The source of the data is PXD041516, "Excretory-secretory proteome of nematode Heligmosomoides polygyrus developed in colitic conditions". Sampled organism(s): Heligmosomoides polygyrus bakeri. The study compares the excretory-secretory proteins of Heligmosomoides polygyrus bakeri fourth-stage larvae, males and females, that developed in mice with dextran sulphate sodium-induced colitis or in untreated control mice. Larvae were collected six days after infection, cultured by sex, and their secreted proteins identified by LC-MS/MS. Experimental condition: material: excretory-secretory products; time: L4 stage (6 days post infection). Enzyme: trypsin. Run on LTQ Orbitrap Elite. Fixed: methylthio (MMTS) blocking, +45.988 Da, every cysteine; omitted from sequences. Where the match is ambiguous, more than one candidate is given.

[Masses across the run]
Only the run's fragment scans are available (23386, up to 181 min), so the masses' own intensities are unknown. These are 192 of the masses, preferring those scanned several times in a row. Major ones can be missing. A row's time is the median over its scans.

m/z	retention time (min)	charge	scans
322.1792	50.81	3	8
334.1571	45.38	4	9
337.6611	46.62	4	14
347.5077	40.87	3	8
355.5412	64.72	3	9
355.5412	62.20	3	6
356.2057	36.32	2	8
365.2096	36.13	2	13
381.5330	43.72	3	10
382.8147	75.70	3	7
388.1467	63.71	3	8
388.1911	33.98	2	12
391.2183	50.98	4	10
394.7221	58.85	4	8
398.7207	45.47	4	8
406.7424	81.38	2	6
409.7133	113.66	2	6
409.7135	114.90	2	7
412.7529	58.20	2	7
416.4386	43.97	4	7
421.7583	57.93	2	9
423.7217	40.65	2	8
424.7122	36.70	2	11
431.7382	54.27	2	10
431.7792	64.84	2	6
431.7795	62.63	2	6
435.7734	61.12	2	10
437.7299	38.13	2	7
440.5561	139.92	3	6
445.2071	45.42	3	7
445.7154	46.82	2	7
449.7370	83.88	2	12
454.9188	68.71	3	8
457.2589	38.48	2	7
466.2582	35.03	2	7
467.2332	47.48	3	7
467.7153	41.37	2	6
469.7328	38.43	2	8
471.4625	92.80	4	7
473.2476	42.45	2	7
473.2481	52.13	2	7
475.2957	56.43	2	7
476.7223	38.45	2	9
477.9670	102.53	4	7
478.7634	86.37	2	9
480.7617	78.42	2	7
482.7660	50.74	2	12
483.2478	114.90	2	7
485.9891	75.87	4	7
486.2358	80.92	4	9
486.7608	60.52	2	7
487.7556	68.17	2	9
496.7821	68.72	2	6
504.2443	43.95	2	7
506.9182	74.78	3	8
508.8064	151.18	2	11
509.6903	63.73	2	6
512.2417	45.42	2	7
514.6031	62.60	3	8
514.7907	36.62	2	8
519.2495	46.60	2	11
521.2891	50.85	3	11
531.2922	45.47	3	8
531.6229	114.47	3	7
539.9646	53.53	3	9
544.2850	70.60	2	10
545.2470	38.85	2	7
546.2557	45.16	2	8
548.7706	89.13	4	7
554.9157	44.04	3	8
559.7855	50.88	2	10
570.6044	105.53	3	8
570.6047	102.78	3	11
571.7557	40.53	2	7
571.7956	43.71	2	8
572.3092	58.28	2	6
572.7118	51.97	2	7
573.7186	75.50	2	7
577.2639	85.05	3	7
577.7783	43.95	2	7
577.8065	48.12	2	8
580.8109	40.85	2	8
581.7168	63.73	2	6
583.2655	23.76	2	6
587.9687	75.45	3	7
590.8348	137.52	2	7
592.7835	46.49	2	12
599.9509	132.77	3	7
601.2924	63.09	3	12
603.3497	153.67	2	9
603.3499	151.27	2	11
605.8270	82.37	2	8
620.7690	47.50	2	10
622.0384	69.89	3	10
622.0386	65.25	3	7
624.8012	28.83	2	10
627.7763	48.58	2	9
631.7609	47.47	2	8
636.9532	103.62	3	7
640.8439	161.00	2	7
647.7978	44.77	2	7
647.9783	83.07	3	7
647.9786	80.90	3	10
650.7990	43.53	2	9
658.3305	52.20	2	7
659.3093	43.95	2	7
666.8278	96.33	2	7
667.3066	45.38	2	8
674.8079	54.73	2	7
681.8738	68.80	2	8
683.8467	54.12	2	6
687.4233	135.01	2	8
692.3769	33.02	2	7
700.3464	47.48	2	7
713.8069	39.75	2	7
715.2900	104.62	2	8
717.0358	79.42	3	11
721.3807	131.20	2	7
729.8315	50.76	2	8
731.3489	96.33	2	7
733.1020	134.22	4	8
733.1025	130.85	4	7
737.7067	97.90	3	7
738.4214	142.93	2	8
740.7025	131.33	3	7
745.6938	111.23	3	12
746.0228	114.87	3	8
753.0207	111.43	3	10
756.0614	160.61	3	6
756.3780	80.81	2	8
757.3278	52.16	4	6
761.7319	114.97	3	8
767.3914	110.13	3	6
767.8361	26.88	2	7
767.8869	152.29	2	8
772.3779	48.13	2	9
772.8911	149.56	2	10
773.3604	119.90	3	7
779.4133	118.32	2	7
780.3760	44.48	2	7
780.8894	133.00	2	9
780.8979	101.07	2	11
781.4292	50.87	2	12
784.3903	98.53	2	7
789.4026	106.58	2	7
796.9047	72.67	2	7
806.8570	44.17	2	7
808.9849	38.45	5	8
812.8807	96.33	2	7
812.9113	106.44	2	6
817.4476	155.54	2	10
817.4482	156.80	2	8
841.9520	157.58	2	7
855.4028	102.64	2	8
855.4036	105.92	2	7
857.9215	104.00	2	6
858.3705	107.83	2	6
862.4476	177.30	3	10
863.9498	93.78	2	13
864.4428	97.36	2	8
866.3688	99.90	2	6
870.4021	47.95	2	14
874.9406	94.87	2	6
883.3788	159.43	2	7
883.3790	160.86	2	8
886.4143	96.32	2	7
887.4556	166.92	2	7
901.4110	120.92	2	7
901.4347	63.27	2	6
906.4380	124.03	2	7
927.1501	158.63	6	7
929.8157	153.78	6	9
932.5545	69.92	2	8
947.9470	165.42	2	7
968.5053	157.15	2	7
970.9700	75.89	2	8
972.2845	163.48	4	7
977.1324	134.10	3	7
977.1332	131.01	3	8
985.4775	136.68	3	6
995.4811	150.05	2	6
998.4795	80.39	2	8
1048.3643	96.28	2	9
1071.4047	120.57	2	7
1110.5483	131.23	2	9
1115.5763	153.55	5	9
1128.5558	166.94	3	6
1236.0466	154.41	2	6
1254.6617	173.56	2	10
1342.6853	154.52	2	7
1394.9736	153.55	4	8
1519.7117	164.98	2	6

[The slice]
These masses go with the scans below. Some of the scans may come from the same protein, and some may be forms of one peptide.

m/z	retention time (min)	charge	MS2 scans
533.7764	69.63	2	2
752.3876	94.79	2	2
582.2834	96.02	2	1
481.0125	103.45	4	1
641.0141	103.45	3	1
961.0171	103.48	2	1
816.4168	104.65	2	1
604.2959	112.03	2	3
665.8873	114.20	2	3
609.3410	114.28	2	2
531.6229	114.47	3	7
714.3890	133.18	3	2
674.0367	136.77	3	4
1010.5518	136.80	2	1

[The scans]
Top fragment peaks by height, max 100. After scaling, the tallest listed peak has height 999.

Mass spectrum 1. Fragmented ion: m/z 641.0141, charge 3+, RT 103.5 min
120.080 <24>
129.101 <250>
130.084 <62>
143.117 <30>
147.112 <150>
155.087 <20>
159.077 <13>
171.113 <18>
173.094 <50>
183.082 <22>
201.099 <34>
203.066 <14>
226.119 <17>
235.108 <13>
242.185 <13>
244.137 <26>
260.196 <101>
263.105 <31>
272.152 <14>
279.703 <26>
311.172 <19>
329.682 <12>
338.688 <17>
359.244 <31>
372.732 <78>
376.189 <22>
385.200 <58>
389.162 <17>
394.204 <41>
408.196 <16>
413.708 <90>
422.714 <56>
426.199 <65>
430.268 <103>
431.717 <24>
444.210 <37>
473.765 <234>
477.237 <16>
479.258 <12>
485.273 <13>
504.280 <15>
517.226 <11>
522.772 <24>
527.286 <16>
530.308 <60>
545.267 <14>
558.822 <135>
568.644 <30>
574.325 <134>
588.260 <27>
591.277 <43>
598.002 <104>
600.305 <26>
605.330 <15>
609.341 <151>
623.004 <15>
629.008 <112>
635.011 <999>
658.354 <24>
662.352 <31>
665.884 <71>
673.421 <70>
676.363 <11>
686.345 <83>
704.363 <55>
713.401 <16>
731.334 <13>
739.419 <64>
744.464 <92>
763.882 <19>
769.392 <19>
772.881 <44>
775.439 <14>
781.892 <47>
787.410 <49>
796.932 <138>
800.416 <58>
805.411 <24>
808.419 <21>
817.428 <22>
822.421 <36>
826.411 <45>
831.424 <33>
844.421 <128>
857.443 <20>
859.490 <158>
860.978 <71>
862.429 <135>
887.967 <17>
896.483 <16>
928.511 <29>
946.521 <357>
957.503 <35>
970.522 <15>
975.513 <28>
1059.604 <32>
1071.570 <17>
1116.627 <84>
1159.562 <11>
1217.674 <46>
Annotated peaks: 147.112 (y1 +K), 260.196 (y2 +L), 279.703 (y5++ +KAV), 673.421 (y6 +D), 744.464 (y7 +A), 372.732 (y7++), 859.490 (y8 +D), 946.521 (y9 +S), 473.765 (y9++), 1059.604 (y10 +L), 530.308 (y10++), 1116.627 (y11 +G), 558.822 (y11++), 1217.674 (y12 +T), 609.341 (y12++), 665.884 (y13++ +L), 739.419 (y14++ +F), 796.932 (y15++ +D), 860.978 (y16++ +K), 574.325 (y16+++), 598.002 (y17+++ +A), 444.210 (b4), 591.277 (b5 +F), 704.363 (b6 +L), 805.411 (b7 +T), 862.429 (b8 +G), 431.717 (b8++), 975.513 (b9 +L), 781.892 (b15++), 831.424 (b16++ +V), 887.967 (b17++ +L), 129.101 (y1-H2O), 130.084 (y1-NH3), 242.185 (y2-H2O), 928.511 (y9-H2O), 311.172 (b3-H2O), 426.199 (b4-H2O), 686.345 (b6-H2O), 394.204 (b7-H2O++), 844.421 (b8-H2O), 422.714 (b8-H2O++), 957.503 (b9-H2O), 479.258 (b9-H2O++), 522.772 (b10-H2O++), 1159.562 (b11-H2O), 772.881 (b15-H2O++), 822.421 (b16-H2O++), 173.094 (a2), 676.363 (a6), 635.011 (parent-H2O+++), 143.117 (int(GL-CO)), 159.077 (int(TG)), 171.113 (int(GL)), 203.066 (int(SD)), 235.108 (int(DF-CO)), 263.105 (int(DF)), 376.189 (int(DFL)), 477.237 (int(DFLT)), 504.280 (int(KDFL)), 120.080 (immonium F)
Top hit: EAKDFLTGLSDADKAVLK (high)

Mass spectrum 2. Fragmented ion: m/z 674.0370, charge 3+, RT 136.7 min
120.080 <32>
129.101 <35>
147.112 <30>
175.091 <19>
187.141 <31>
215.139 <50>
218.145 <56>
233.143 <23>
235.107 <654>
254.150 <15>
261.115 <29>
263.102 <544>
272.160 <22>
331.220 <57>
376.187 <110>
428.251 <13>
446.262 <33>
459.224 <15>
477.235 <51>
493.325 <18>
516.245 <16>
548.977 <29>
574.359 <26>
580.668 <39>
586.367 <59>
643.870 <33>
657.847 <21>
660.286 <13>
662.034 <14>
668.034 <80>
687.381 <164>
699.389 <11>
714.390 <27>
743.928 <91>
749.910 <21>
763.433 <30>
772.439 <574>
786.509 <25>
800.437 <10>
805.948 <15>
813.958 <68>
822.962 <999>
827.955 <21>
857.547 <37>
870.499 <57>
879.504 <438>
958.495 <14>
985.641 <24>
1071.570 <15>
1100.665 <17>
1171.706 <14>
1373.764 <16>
Annotated peaks: 147.112 (y1 +K), 446.262 (y4 +DIA), 574.359 (y5 +K), 786.509 (y7 +VL), 857.547 (y8 +A), 985.641 (y9 +K), 493.325 (y9++), 1100.665 (y10 +D), 1171.706 (y11 +A), 643.870 (y12++ +D), 1373.764 (y13 +S), 687.381 (y13++), 743.928 (y14++ +L), 772.439 (y15++ +G), 822.962 (y16++ +T), 548.977 (y16+++), 879.504 (y17++ +L), 263.102 (b2 +DF), 376.187 (b3 +L), 477.235 (b4 +T), 129.101 (y1-H2O), 428.251 (y4-H2O), 763.433 (y15-H2O++), 813.958 (y16-H2O++), 870.499 (y17-H2O++), 459.224 (b4-H2O), 516.245 (b5-H2O), 235.107 (a2), 668.034 (parent-H2O+++), 215.139 (int(LT)), 254.150 (int(LTG-H2O)), 272.160 (int(LTG)), 120.080 (immonium F)
Top hit: DFLTGLSDADKAVLKDIAK (high)

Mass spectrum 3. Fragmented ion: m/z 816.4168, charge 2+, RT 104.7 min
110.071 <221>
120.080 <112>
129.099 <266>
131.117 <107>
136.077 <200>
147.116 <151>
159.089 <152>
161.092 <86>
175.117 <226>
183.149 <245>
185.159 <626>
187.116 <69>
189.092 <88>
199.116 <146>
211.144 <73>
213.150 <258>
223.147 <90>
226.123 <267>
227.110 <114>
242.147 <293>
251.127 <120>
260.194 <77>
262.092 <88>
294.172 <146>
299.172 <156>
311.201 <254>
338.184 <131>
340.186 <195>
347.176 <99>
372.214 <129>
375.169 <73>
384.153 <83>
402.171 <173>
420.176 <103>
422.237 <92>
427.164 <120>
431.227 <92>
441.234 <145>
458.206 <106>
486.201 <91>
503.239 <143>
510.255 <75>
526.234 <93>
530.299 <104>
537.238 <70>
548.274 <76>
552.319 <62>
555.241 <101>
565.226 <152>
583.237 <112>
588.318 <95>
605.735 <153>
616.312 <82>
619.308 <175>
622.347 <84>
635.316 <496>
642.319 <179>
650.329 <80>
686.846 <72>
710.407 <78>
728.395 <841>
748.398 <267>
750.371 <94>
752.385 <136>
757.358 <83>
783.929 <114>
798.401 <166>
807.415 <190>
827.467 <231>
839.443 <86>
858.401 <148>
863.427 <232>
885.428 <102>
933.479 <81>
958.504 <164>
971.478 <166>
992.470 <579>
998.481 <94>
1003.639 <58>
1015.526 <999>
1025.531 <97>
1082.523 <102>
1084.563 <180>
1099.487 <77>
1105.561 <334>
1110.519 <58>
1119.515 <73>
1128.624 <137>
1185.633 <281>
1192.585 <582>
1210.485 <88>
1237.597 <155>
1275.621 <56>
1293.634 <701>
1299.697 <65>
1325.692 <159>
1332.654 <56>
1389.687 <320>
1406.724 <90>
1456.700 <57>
Annotated peaks: 175.117 (y1 +R), 338.184 (y2 +Y), 635.316 (y5 +PAE), 748.398 (y6 +I), 863.427 (y7 +D), 992.470 (y8 +E), 1105.561 (y9 +I), 1192.585 (y10 +S), 1293.634 (y11 +T), 1406.724 (y12 +I), 752.385 (y13++ +P), 226.123 (b3 +AGP), 1275.621 (y11-H2O), 1389.687 (y12-NH3), 422.237 (b5-H2O), 622.347 (b7-H2O), 807.415 (parent-H2O++), 136.077 (immonium Y)
Top hit: AGPITSIEDIPAEYR (high)

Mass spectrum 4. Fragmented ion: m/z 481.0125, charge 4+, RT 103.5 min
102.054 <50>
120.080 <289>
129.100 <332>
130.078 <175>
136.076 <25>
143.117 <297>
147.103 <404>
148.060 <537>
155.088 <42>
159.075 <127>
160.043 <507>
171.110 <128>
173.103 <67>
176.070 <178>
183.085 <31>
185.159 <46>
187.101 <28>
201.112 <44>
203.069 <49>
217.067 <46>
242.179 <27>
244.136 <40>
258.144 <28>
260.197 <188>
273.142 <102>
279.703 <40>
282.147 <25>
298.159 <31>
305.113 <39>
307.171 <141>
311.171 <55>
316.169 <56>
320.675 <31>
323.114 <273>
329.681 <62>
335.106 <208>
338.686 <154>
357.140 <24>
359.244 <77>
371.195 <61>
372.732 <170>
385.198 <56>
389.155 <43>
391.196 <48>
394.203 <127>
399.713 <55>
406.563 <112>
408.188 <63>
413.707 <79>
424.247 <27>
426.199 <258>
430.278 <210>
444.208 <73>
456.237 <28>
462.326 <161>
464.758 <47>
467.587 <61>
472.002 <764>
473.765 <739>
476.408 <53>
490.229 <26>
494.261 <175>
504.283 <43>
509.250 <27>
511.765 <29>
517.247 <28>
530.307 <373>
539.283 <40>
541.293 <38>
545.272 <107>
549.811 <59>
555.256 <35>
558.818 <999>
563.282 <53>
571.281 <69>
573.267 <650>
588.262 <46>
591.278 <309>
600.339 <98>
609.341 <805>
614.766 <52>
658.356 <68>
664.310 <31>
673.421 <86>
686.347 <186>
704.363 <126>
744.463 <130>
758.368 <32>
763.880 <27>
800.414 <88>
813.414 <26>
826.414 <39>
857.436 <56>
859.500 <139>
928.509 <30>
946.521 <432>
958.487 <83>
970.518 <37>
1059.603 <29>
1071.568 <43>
Same neutral mass as scan 1, in a different charge state and at about the same time. The peaks in common include scan 1's y7, y7++, y9, y9++, y10, y10++, y11++ and y12++.
Annotated peaks: 260.197 (y2 +LK), 279.703 (y5++ +KAV), 673.421 (y6 +D), 744.463 (y7 +A), 372.732 (y7++), 946.521 (y9 +SD), 473.765 (y9++), 1059.603 (y10 +L), 530.307 (y10++), 558.818 (y11++ +G), 609.341 (y12++ +T), 406.563 (y12+++), 444.208 (b4), 591.278 (b5 +F), 704.363 (b6 +L), 928.509 (y9-H2O), 464.758 (y9-H2O++), 549.811 (y11-H2O++), 600.339 (y12-H2O++), 311.171 (b3-H2O), 426.199 (b4-H2O), 573.267 (b5-H2O), 686.347 (b6-H2O), 394.203 (b7-H2O++), 958.487 (b9-NH3), 102.054 (a1), 563.282 (a5), 159.075 (int(TG)), 258.144 (int(GLS)), 391.196 (int(KDF)), 504.283 (int(KDFL)), 120.080 (immonium F)
Top hit: EAKDFLTGLSDADKAVLK (high)

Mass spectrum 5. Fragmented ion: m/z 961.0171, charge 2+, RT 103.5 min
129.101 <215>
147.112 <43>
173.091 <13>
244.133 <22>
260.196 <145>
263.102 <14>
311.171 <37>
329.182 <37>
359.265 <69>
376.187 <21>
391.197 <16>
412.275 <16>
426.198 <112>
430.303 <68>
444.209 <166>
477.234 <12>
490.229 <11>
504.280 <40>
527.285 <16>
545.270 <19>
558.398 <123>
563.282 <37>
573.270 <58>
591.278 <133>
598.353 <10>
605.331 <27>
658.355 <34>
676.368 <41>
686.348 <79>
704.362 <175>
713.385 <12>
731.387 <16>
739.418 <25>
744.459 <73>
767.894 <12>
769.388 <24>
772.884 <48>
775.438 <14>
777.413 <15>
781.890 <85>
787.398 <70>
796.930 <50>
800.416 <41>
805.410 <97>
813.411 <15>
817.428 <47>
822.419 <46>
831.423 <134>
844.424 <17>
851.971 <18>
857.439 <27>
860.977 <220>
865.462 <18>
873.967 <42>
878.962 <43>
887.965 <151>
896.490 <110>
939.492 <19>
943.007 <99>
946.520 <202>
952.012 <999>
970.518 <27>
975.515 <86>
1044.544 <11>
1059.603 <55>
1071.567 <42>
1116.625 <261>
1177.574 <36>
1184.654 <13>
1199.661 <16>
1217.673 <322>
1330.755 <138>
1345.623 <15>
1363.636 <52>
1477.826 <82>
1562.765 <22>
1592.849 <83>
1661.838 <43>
The same neutral mass as scan 1, at another charge and at about the same time. Shared peaks include that scan's y7, y9, y10, y11, y12, y14++, y15++ and y16++.
Annotated peaks: 147.112 (y1 +K), 260.196 (y2 +L), 359.265 (y3 +V), 430.303 (y4 +A), 558.398 (y5 +K), 744.459 (y7 +AD), 946.520 (y9 +SD), 1059.603 (y10 +L), 1116.625 (y11 +G), 1217.673 (y12 +T), 1330.755 (y13 +L), 1477.826 (y14 +F), 739.418 (y14++), 1592.849 (y15 +D), 796.930 (y15++), 860.977 (y16++ +K), 896.490 (y17++ +A), 329.182 (b3 +EAK), 444.209 (b4 +D), 591.278 (b5 +F), 704.362 (b6 +L), 805.410 (b7 +T), 975.515 (b9 +GL), 1177.574 (b11 +SD), 1363.636 (b13 +AD), 1562.765 (b15 +KA), 781.890 (b15++), 1661.838 (b16 +V), 831.423 (b16++), 887.965 (b17++ +L), 129.101 (y1-H2O), 1199.661 (y12-H2O), 851.971 (y16-H2O++), 311.171 (b3-H2O), 426.198 (b4-H2O), 573.270 (b5-H2O), 686.348 (b6-H2O), 787.398 (b7-H2O), 844.424 (b8-H2O), 1044.544 (b10-H2O), 1345.623 (b13-H2O), 772.884 (b15-H2O++), 822.419 (b16-H2O++), 878.962 (b17-H2O++), 173.091 (a2), 563.282 (a5), 676.368 (a6), 777.413 (a7), 952.012 (parent-H2O++), 263.102 (int(DF)), 376.187 (int(DFL)), 391.197 (int(KDF)), 477.234 (int(DFLT)), 504.280 (int(KDFL))
Top hit: EAKDFLTGLSDADKAVLK (high)

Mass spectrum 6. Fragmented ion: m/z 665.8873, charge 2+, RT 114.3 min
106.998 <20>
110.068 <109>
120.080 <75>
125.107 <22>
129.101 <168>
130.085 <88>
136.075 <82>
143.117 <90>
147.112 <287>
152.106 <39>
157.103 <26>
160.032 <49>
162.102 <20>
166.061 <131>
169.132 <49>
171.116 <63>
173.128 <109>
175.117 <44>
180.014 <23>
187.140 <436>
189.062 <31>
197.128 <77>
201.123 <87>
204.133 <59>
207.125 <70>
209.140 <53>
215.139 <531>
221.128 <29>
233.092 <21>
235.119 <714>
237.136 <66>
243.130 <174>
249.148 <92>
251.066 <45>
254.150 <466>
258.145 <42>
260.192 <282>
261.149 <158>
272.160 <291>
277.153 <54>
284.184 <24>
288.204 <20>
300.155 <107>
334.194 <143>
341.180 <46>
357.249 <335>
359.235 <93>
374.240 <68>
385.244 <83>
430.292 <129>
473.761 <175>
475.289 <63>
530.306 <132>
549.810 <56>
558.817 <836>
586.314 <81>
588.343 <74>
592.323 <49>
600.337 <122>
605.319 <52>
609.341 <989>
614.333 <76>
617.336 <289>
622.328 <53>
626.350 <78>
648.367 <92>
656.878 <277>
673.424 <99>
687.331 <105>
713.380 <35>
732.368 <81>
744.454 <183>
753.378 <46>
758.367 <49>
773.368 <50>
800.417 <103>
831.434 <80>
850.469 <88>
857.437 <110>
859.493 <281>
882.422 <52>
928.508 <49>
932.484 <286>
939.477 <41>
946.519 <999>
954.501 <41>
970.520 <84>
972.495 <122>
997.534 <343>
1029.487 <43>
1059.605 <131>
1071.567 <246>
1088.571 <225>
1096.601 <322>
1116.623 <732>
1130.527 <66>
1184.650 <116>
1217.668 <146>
Against scan 5, the neutral mass is about 590.26 Da lighter. The peaks in common include that scan's y1, y7, y9, y10, y11 and y12. Shifted by that mass: scan 5's b13 to 773.368 (b8 here), b15 to 972.495 (b10 here), b16 to 1071.567 (b11 here).
Annotated peaks: 147.112 (y1 +K), 673.424 (y6), 744.454 (y7 +A), 859.493 (y8 +D), 946.519 (y9 +S), 473.761 (y9++), 1059.605 (y10 +L), 530.306 (y10++), 1116.623 (y11 +G), 558.817 (y11++), 1217.668 (y12 +T), 609.341 (y12++), 215.139 (b2 +LT), 272.160 (b3 +G), 385.244 (b4 +L), 773.368 (b8), 972.495 (b10 +KA), 1071.567 (b11 +V), 1184.650 (b12 +L), 129.101 (y1-H2O), 130.085 (y1-NH3), 928.508 (y9-H2O), 549.810 (y11-H2O++), 600.337 (y12-H2O++), 197.128 (b2-H2O), 254.150 (b3-H2O), 357.249 (a4), 656.878 (parent-H2O++), 173.128 (int(LS-CO)), 201.123 (int(LS)), 258.145 (int(GLS))
Top hit: LTGLSDADKAVLK (fairly high)

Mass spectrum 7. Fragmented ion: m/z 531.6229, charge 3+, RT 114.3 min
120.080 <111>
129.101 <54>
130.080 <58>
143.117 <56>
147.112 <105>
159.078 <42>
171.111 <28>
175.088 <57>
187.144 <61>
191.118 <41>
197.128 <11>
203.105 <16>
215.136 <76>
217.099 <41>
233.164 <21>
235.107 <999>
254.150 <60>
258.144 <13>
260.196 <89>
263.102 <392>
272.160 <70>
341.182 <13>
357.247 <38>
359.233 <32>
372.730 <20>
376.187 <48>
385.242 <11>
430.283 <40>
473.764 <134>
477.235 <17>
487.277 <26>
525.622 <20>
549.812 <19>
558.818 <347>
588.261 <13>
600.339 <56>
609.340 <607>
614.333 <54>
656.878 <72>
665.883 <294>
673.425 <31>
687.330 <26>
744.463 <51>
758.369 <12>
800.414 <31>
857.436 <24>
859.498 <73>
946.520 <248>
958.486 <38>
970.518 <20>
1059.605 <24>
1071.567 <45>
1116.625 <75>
Against scan 6, this peptide measures about 262.09 Da heavier. Recurring here: scan 6's y6, y7, y9, y9++, y10, y11, y11++ and y12++. Moved by the same mass: that scan's b2 to 477.235 (b4 here).
Annotated peaks: 147.112 (y1 +K), 260.196 (y2 +L), 673.425 (y6), 744.463 (y7 +A), 372.730 (y7++), 946.520 (y9 +SD), 473.764 (y9++), 1059.605 (y10 +L), 1116.625 (y11 +G), 558.818 (y11++), 609.340 (y12++ +T), 665.883 (y13++ +L), 263.102 (b2 +DF), 376.187 (b3 +L), 477.235 (b4 +T), 129.101 (y1-H2O), 549.812 (y11-H2O++), 600.339 (y12-H2O++), 656.878 (y13-H2O++), 235.107 (a2), 525.622 (parent-H2O+++), 143.117 (int(GL-CO)), 171.111 (int(GL)), 254.150 (int(LTG-H2O)), 258.144 (int(GLS)), 272.160 (int(LTG)), 385.242 (int(LTGL)), 120.080 (immonium F)
Top hit: DFLTGLSDADKAVLK (high)

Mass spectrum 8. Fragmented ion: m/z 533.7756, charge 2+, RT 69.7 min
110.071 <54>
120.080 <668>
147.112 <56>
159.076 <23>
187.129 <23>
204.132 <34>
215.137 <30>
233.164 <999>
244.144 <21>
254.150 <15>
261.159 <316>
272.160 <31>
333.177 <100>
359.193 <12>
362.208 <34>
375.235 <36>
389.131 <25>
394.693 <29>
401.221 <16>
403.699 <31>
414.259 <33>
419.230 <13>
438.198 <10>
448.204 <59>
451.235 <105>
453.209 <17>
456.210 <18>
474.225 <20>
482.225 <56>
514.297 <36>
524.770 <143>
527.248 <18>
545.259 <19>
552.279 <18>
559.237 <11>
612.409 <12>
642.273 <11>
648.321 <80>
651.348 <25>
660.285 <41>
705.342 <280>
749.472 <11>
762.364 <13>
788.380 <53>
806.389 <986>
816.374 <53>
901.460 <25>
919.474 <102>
Annotated peaks: 147.112 (y1 +K), 333.177 (y3 +AD), 448.204 (y4 +D), 648.321 (y6 +LS), 705.342 (y7 +G), 806.389 (y8 +T), 403.699 (y8++), 919.474 (y9 +L), 261.159 (b2 +FL), 362.208 (b3 +T), 419.230 (b4 +G), 788.380 (y8-H2O), 394.693 (y8-H2O++), 901.460 (y9-H2O), 451.235 (y9-H2O++), 401.221 (b4-H2O), 514.297 (b5-H2O), 233.164 (a2), 524.770 (parent-H2O++), 159.076 (int(TG)), 215.137 (int(LT)), 254.150 (int(LTG-H2O)), 272.160 (int(LTG)), 359.193 (int(TGLS)), 389.131 (int(SDAD)), 120.080 (immonium F)
Top hit: FLTGLSDADK (high)

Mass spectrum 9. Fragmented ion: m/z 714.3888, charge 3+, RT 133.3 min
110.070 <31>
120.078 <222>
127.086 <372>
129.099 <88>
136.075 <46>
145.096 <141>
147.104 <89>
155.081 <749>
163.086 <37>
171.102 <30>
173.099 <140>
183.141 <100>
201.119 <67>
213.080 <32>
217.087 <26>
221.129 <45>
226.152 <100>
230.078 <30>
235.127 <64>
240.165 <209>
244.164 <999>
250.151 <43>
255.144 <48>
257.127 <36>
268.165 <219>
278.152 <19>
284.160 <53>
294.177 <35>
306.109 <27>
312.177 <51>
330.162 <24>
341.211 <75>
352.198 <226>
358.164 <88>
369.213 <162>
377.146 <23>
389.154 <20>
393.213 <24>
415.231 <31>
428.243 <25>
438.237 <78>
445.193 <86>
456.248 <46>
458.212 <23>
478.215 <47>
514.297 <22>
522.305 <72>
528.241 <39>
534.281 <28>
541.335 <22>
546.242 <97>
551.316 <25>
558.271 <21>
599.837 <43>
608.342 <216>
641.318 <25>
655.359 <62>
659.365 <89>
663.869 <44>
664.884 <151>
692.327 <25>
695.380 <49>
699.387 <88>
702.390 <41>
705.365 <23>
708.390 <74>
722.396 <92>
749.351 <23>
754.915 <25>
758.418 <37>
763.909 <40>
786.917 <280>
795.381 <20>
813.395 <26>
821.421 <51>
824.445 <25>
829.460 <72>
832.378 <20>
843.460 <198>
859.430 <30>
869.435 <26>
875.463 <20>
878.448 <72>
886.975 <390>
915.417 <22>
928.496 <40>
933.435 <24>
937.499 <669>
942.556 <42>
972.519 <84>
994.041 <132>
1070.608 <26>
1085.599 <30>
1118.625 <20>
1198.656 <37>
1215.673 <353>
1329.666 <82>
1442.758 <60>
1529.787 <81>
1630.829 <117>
Annotated peaks: 244.164 (y2 +PK), 1118.625 (y9), 1215.673 (y10 +P), 608.342 (y10++), 664.884 (y11++ +I), 722.396 (y12++ +D), 786.917 (y13++ +E), 843.460 (y14++ +I), 886.975 (y15++ +S), 937.499 (y16++ +T), 994.041 (y17++ +I), 695.380 (y18+++ +P), 155.081 (b2 +GP), 268.165 (b3 +I), 369.213 (b4 +T), 456.248 (b5 +S), 813.395 (b8 +IED), 1198.656 (y10-NH3), 928.496 (y16-H2O++), 438.237 (b5-H2O), 551.316 (b6-H2O), 795.381 (b8-H2O), 127.086 (a2), 708.390 (parent-H2O+++), 358.164 (int(IED)), 445.193 (int(SIED)), 136.075 (immonium Y)
Top hit: GPITSIEDIPAEYRELIPK (high)

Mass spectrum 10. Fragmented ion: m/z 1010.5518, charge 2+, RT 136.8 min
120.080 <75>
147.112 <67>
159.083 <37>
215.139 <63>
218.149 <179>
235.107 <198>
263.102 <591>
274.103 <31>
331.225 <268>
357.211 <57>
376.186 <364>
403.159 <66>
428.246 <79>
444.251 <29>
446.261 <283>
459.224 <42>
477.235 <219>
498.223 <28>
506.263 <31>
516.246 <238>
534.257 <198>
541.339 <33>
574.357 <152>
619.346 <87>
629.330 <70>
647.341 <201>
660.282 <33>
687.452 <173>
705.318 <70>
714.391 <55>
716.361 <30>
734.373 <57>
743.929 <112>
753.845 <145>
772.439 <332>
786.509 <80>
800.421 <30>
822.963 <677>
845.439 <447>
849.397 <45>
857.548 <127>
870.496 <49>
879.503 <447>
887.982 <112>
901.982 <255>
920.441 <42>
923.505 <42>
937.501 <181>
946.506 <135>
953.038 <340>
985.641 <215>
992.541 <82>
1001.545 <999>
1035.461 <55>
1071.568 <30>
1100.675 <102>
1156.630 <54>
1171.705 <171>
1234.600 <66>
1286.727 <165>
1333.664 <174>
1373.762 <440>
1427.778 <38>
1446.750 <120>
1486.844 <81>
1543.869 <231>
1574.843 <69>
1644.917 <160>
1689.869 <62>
The same neutral mass as scan 2, at another charge and at about the same time. Shared peaks include that scan's y9, y10, y11, y13, y14++, y15++, y16++ and y17++.
Annotated peaks: 147.112 (y1 +K), 218.149 (y2 +A), 446.261 (y4 +DI), 574.357 (y5 +K), 786.509 (y7 +VL), 857.548 (y8 +A), 985.641 (y9 +K), 1100.675 (y10 +D), 1171.705 (y11 +A), 1286.727 (y12 +D), 1373.762 (y13 +S), 1486.844 (y14 +L), 743.929 (y14++), 1543.869 (y15 +G), 772.439 (y15++), 1644.917 (y16 +T), 822.963 (y16++), 879.503 (y17++ +L), 953.038 (y18++ +F), 263.102 (b2 +DF), 376.186 (b3 +L), 477.235 (b4 +T), 534.257 (b5 +G), 647.341 (b6 +L), 734.373 (b7 +S), 849.397 (b8 +D), 920.441 (b9 +A), 1035.461 (b10 +D), 1234.600 (b12 +KA), 1333.664 (b13 +V), 1446.750 (b14 +L), 1574.843 (b15 +K), 1689.869 (b16 +D), 845.439 (b16++), 901.982 (b17++ +I), 937.501 (b18++ +A), 428.246 (y4-H2O), 870.496 (y17-H2O++), 459.224 (b4-H2O), 516.246 (b5-H2O), 629.330 (b6-H2O), 716.361 (b7-H2O), 235.107 (a2), 506.263 (a5), 619.346 (a6), 1001.545 (parent-H2O++), 215.139 (int(LT)), 274.103 (int(SDA)), 357.211 (int(LKD)), 120.080 (immonium F)
Top hit: DFLTGLSDADKAVLKDIAK (high)

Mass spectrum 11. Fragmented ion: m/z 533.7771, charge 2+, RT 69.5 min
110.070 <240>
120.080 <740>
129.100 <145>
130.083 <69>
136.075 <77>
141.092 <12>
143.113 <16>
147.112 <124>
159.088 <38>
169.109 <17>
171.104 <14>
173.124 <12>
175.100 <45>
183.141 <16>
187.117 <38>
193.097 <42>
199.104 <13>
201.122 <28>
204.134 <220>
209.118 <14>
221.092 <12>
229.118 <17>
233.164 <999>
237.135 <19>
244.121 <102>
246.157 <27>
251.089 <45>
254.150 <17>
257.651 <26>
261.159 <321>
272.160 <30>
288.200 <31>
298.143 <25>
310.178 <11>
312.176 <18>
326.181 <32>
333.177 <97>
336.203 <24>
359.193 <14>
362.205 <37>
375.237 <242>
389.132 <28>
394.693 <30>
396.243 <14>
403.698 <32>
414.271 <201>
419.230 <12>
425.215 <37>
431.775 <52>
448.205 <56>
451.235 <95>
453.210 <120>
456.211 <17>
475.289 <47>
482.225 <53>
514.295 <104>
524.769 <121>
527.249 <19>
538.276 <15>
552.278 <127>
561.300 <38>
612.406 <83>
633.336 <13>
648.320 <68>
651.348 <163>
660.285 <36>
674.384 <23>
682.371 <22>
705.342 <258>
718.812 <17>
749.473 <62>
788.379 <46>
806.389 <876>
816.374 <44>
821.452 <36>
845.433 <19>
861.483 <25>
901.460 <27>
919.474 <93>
The same precursor as scan 8 and at about the same time. Recurring here: that scan's y1, y3, y4, y6, y7, y8, y8++ and y9.
Annotated peaks: 147.112 (y1 +K), 333.177 (y3 +AD), 448.205 (y4 +D), 648.320 (y6 +LS), 705.342 (y7 +G), 806.389 (y8 +T), 403.698 (y8++), 919.474 (y9 +L), 261.159 (b2 +FL), 362.205 (b3 +T), 419.230 (b4 +G), 788.379 (y8-H2O), 394.693 (y8-H2O++), 901.460 (y9-H2O), 451.235 (y9-H2O++), 233.164 (a2), 524.769 (parent-H2O++), 201.122 (int(LS)), 254.150 (int(LTG-H2O)), 272.160 (int(LTG)), 359.193 (int(TGLS)), 389.132 (int(SDAD)), 120.080 (immonium F)
Top hit: FLTGLSDADK (fairly high)

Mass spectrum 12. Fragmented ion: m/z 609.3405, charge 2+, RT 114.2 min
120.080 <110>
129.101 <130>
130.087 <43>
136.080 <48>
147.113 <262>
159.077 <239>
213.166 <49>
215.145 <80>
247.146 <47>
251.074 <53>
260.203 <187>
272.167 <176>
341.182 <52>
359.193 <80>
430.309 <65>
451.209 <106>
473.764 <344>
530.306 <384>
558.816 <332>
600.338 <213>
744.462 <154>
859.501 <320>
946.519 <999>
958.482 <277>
Compared with scan 6, this peptide measures about 113.09 Da lighter. The peaks in common include that scan's y1, y7, y9, y9++, y10++ and y11++. Moved by the same mass: scan 6's b11 to 958.482 (b10 here).
Annotated peaks: 147.113 (y1 +K), 744.462 (y7), 946.519 (y9 +SD), 473.764 (y9++), 530.306 (y10++ +L), 558.816 (y11++ +G), 159.077 (b2 +TG), 359.193 (b4 +LS), 958.482 (b10), 129.101 (y1-H2O), 130.087 (y1-NH3), 341.182 (b4-H2O), 600.338 (parent-H2O++)
Top hit: TGLSDADKAVLK (high)

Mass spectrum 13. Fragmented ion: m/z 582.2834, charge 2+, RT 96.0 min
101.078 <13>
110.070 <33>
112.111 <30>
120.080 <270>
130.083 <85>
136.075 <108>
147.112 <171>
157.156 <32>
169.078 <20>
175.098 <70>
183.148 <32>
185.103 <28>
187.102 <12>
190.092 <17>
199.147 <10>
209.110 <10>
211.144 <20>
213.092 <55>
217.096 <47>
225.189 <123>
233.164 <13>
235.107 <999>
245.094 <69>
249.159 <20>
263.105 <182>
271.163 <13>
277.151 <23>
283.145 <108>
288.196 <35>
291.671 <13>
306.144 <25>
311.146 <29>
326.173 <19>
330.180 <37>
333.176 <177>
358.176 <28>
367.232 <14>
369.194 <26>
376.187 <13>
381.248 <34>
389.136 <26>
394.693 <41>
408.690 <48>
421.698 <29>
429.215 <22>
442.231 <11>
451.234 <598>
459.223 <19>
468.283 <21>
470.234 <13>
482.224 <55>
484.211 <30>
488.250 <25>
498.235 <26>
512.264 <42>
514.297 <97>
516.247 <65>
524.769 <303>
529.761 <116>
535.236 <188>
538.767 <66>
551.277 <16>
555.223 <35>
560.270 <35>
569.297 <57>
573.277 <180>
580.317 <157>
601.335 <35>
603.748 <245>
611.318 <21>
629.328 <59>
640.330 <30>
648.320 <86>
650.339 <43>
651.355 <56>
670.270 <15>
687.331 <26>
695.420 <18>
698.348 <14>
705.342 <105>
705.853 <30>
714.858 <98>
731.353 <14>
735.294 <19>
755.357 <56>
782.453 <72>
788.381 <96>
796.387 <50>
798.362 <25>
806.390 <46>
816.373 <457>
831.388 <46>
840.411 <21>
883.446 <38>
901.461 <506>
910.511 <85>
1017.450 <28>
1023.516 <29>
Against scan 11, the neutral mass is about 97.01 Da heavier. Recurring here: that scan's y1, y3, y6 and y7. Shifted by that mass: scan 11's b3 to 459.223 (b4 here), b4 to 516.247 (b5 here).
Annotated peaks: 147.112 (y1 +K), 333.176 (y3 +AD), 535.236 (y5 +SD), 648.320 (y6 +L), 705.342 (y7 +G), 788.381 (y8 +T[-18.0106]), 394.693 (y8++), 901.461 (y9 +L), 451.234 (y9++), 524.769 (y10++ +F), 263.105 (b2 +DF), 376.187 (b3 +L), 459.223 (b4 +T[-18.0106]), 516.247 (b5 +G), 629.328 (b6 +L), 831.388 (b8 +SD), 1017.450 (b10 +AD), 687.331 (y7-H2O), 883.446 (y9-H2O), 442.231 (y9-H2O++), 245.094 (b2-H2O), 358.176 (b3-H2O), 498.235 (b5-H2O), 611.318 (b6-H2O), 698.348 (b7-H2O), 235.107 (a2), 488.250 (a5), 601.335 (a6), 573.277 (parent-H2O++), 367.232 (int(LT[-18.0106]GL)), 120.080 (immonium F)
Top hit: DFLT[-18.0106]GLSDADK (fairly high)

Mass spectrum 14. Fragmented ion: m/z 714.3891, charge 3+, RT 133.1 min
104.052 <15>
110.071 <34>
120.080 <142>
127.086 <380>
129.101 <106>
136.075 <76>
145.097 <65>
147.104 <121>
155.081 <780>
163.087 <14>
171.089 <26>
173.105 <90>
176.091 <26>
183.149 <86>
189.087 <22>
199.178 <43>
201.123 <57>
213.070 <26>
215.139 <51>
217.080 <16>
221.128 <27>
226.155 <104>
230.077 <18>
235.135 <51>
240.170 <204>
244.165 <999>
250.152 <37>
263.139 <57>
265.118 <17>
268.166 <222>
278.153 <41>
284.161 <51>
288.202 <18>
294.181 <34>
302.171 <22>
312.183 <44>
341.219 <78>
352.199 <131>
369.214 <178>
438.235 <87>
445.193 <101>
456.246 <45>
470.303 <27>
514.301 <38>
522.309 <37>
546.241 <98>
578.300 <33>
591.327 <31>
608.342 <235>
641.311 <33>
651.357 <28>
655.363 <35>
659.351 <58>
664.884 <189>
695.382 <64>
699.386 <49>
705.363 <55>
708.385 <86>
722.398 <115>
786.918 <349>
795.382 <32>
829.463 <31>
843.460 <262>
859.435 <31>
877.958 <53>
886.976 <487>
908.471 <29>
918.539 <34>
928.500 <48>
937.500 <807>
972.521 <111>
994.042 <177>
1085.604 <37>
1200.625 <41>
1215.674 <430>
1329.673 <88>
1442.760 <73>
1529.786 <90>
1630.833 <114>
The same precursor as scan 9 and at about the same time. Shared peaks include scan 9's y11++, y12++, y13++, y14++, y15++, y16++, y17++ and y18+++.
Annotated peaks: 244.165 (y2 +PK), 918.539 (y7), 1215.674 (y10 +PAE), 608.342 (y10++), 664.884 (y11++ +I), 722.398 (y12++ +D), 786.918 (y13++ +E), 843.460 (y14++ +I), 886.976 (y15++ +S), 937.500 (y16++ +T), 994.042 (y17++ +I), 695.382 (y18+++ +P), 155.081 (b2 +GP), 268.166 (b3 +I), 369.214 (b4 +T), 456.246 (b5 +S), 129.101 (y1-H2O), 226.155 (y2-H2O), 928.500 (y16-H2O++), 438.235 (b5-H2O), 795.382 (b8-H2O), 908.471 (b9-H2O), 127.086 (a2), 240.170 (a3), 341.219 (a4), 708.385 (parent-H2O+++), 189.087 (int(TS)), 201.123 (int(SI)), 215.139 (int(IT)), 284.161 (int(ITS-H2O)), 302.171 (int(ITS)), 445.193 (int(SIED)), 136.075 (immonium Y)
Top hit: GPITSIEDIPAEYRELIPK (high)

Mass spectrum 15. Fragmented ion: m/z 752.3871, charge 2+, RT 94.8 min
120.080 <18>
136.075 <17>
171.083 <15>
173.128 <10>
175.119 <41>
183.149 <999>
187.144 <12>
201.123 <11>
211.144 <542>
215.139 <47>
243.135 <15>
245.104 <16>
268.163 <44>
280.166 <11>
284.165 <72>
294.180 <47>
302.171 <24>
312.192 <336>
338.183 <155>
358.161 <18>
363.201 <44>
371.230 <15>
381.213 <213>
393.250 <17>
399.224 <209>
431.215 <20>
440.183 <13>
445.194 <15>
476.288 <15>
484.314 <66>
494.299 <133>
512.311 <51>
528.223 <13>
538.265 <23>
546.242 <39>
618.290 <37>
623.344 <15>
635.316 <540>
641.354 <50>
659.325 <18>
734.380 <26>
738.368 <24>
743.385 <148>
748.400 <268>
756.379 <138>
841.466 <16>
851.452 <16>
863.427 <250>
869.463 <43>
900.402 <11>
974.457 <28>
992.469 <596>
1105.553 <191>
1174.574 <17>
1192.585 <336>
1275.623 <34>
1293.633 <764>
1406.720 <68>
Relative to scan 3, the neutral mass is about 128.06 Da lighter. The peaks in common include scan 3's y5, y6, y7, y8, y9, y10, y11 and y12.
Annotated peaks: 175.119 (y1 +R), 338.183 (y2 +Y), 538.265 (y4 +AE), 635.316 (y5 +P), 748.400 (y6 +I), 863.427 (y7 +D), 992.469 (y8 +E), 1105.553 (y9 +I), 1192.585 (y10 +S), 1293.633 (y11 +T), 1406.720 (y12 +I), 211.144 (b2 +PI), 312.192 (b3 +T), 399.224 (b4 +S), 512.311 (b5 +I), 641.354 (b6 +E), 756.379 (b7 +D), 869.463 (b8 +I), 618.290 (y5-NH3), 974.457 (y8-H2O), 1174.574 (y10-H2O), 1275.623 (y11-H2O), 294.180 (b3-H2O), 381.213 (b4-H2O), 494.299 (b5-H2O), 623.344 (b6-H2O), 738.368 (b7-H2O), 851.452 (b8-H2O), 183.149 (a2), 371.230 (a4), 484.314 (a5), 841.466 (a8), 743.385 (parent-H2O++), 173.128 (int(SI-CO)), 187.144 (int(IT-CO)), 201.123 (int(SI)), 215.139 (int(IT)), 243.135 (int(IE)), 302.171 (int(ITS)), 358.161 (int(IED)), 431.215 (int(TSIE)), 445.194 (int(SIED)), 136.075 (immonium Y)
Top hit: PITSIEDIPAEYR (high)

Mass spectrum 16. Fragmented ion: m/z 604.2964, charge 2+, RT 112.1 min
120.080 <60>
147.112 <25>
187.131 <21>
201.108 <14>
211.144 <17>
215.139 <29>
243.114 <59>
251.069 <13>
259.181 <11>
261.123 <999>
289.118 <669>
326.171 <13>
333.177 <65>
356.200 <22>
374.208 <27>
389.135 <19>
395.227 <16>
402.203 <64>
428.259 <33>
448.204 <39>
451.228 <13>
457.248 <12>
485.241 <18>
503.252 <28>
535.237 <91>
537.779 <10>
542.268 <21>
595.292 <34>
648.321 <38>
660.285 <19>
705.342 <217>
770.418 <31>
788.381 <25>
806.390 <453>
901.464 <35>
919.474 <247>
Relative to scan 13, this peptide measures about 44.03 Da heavier. Recurring here: that scan's y1, y3, y5, y6 and y7. Shifted by that mass: scan 13's b4 to 503.252.
Annotated peaks: 147.112 (y1 +K), 333.177 (y3 +AD), 448.204 (y4 +D), 535.237 (y5 +S), 648.321 (y6 +L), 705.342 (y7 +G), 806.390 (y8 +T), 919.474 (y9 +L), 289.118 (b2 +[+26.0157]-DF), 402.203 (b3 +L), 503.252 (b4 +T), 788.381 (y8-H2O), 901.464 (y9-H2O), 485.241 (b4-H2O), 261.123 (a2), 374.208 (a3), 595.292 (parent-H2O++), 215.139 (int(LT)), 120.080 (immonium F)
Top hit: [+26.0157]-DFLTGLSDADK (medium)

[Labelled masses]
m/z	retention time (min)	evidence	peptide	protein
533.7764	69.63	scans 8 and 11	FLTGLSDADK	Fatty-acid and retinol-binding protein 1 (A0A183GLK6)
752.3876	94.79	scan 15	PITSIEDIPAEYR	Fatty-acid and retinol-binding protein 1 (A0A183GLK6)
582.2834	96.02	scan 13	DFLT[-18.0106]GLSDADK	Fatty-acid and retinol-binding protein 1 (A0A183GLK6)
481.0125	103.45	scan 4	EAKDFLTGLSDADKAVLK	Fatty-acid and retinol-binding protein 1 (A0A183GLK6)
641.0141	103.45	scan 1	EAKDFLTGLSDADKAVLK	Fatty-acid and retinol-binding protein 1 (A0A183GLK6)
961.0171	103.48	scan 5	EAKDFLTGLSDADKAVLK	Fatty-acid and retinol-binding protein 1 (A0A183GLK6)
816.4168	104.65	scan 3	AGPITSIEDIPAEYR	Fatty-acid and retinol-binding protein 1 (A0A183GLK6)
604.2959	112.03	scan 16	[+26.0157]-DFLTGLSDADK (uncertain)	Fatty-acid and retinol-binding protein 1 (A0A183GLK6), if the peptide is right
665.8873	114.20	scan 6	LTGLSDADKAVLK	Fatty-acid and retinol-binding protein 1 (A0A183GLK6)
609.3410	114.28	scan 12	TGLSDADKAVLK	Fatty-acid and retinol-binding protein 1 (A0A183GLK6)
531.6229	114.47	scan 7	DFLTGLSDADKAVLK	Fatty-acid and retinol-binding protein 1 (A0A183GLK6)
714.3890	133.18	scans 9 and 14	GPITSIEDIPAEYRELIPK	Fatty-acid and retinol-binding protein 1 (A0A183GLK6)
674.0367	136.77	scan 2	DFLTGLSDADKAVLKDIAK	Fatty-acid and retinol-binding protein 1 (A0A183GLK6)
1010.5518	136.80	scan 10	DFLTGLSDADKAVLKDIAK	Fatty-acid and retinol-binding protein 1 (A0A183GLK6)

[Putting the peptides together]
- Scans 1, 2, 3, 4, 5, 6, 7, 8, 9, 10, 11, 12, 13, 14 and 15: 10 peptides of Fatty-acid and retinol-binding protein 1 (HPBE_LOCUS23575, A0A183GLK6). These scans cover residues 17-58 of its 180 residues. Scan 16 may belong here too.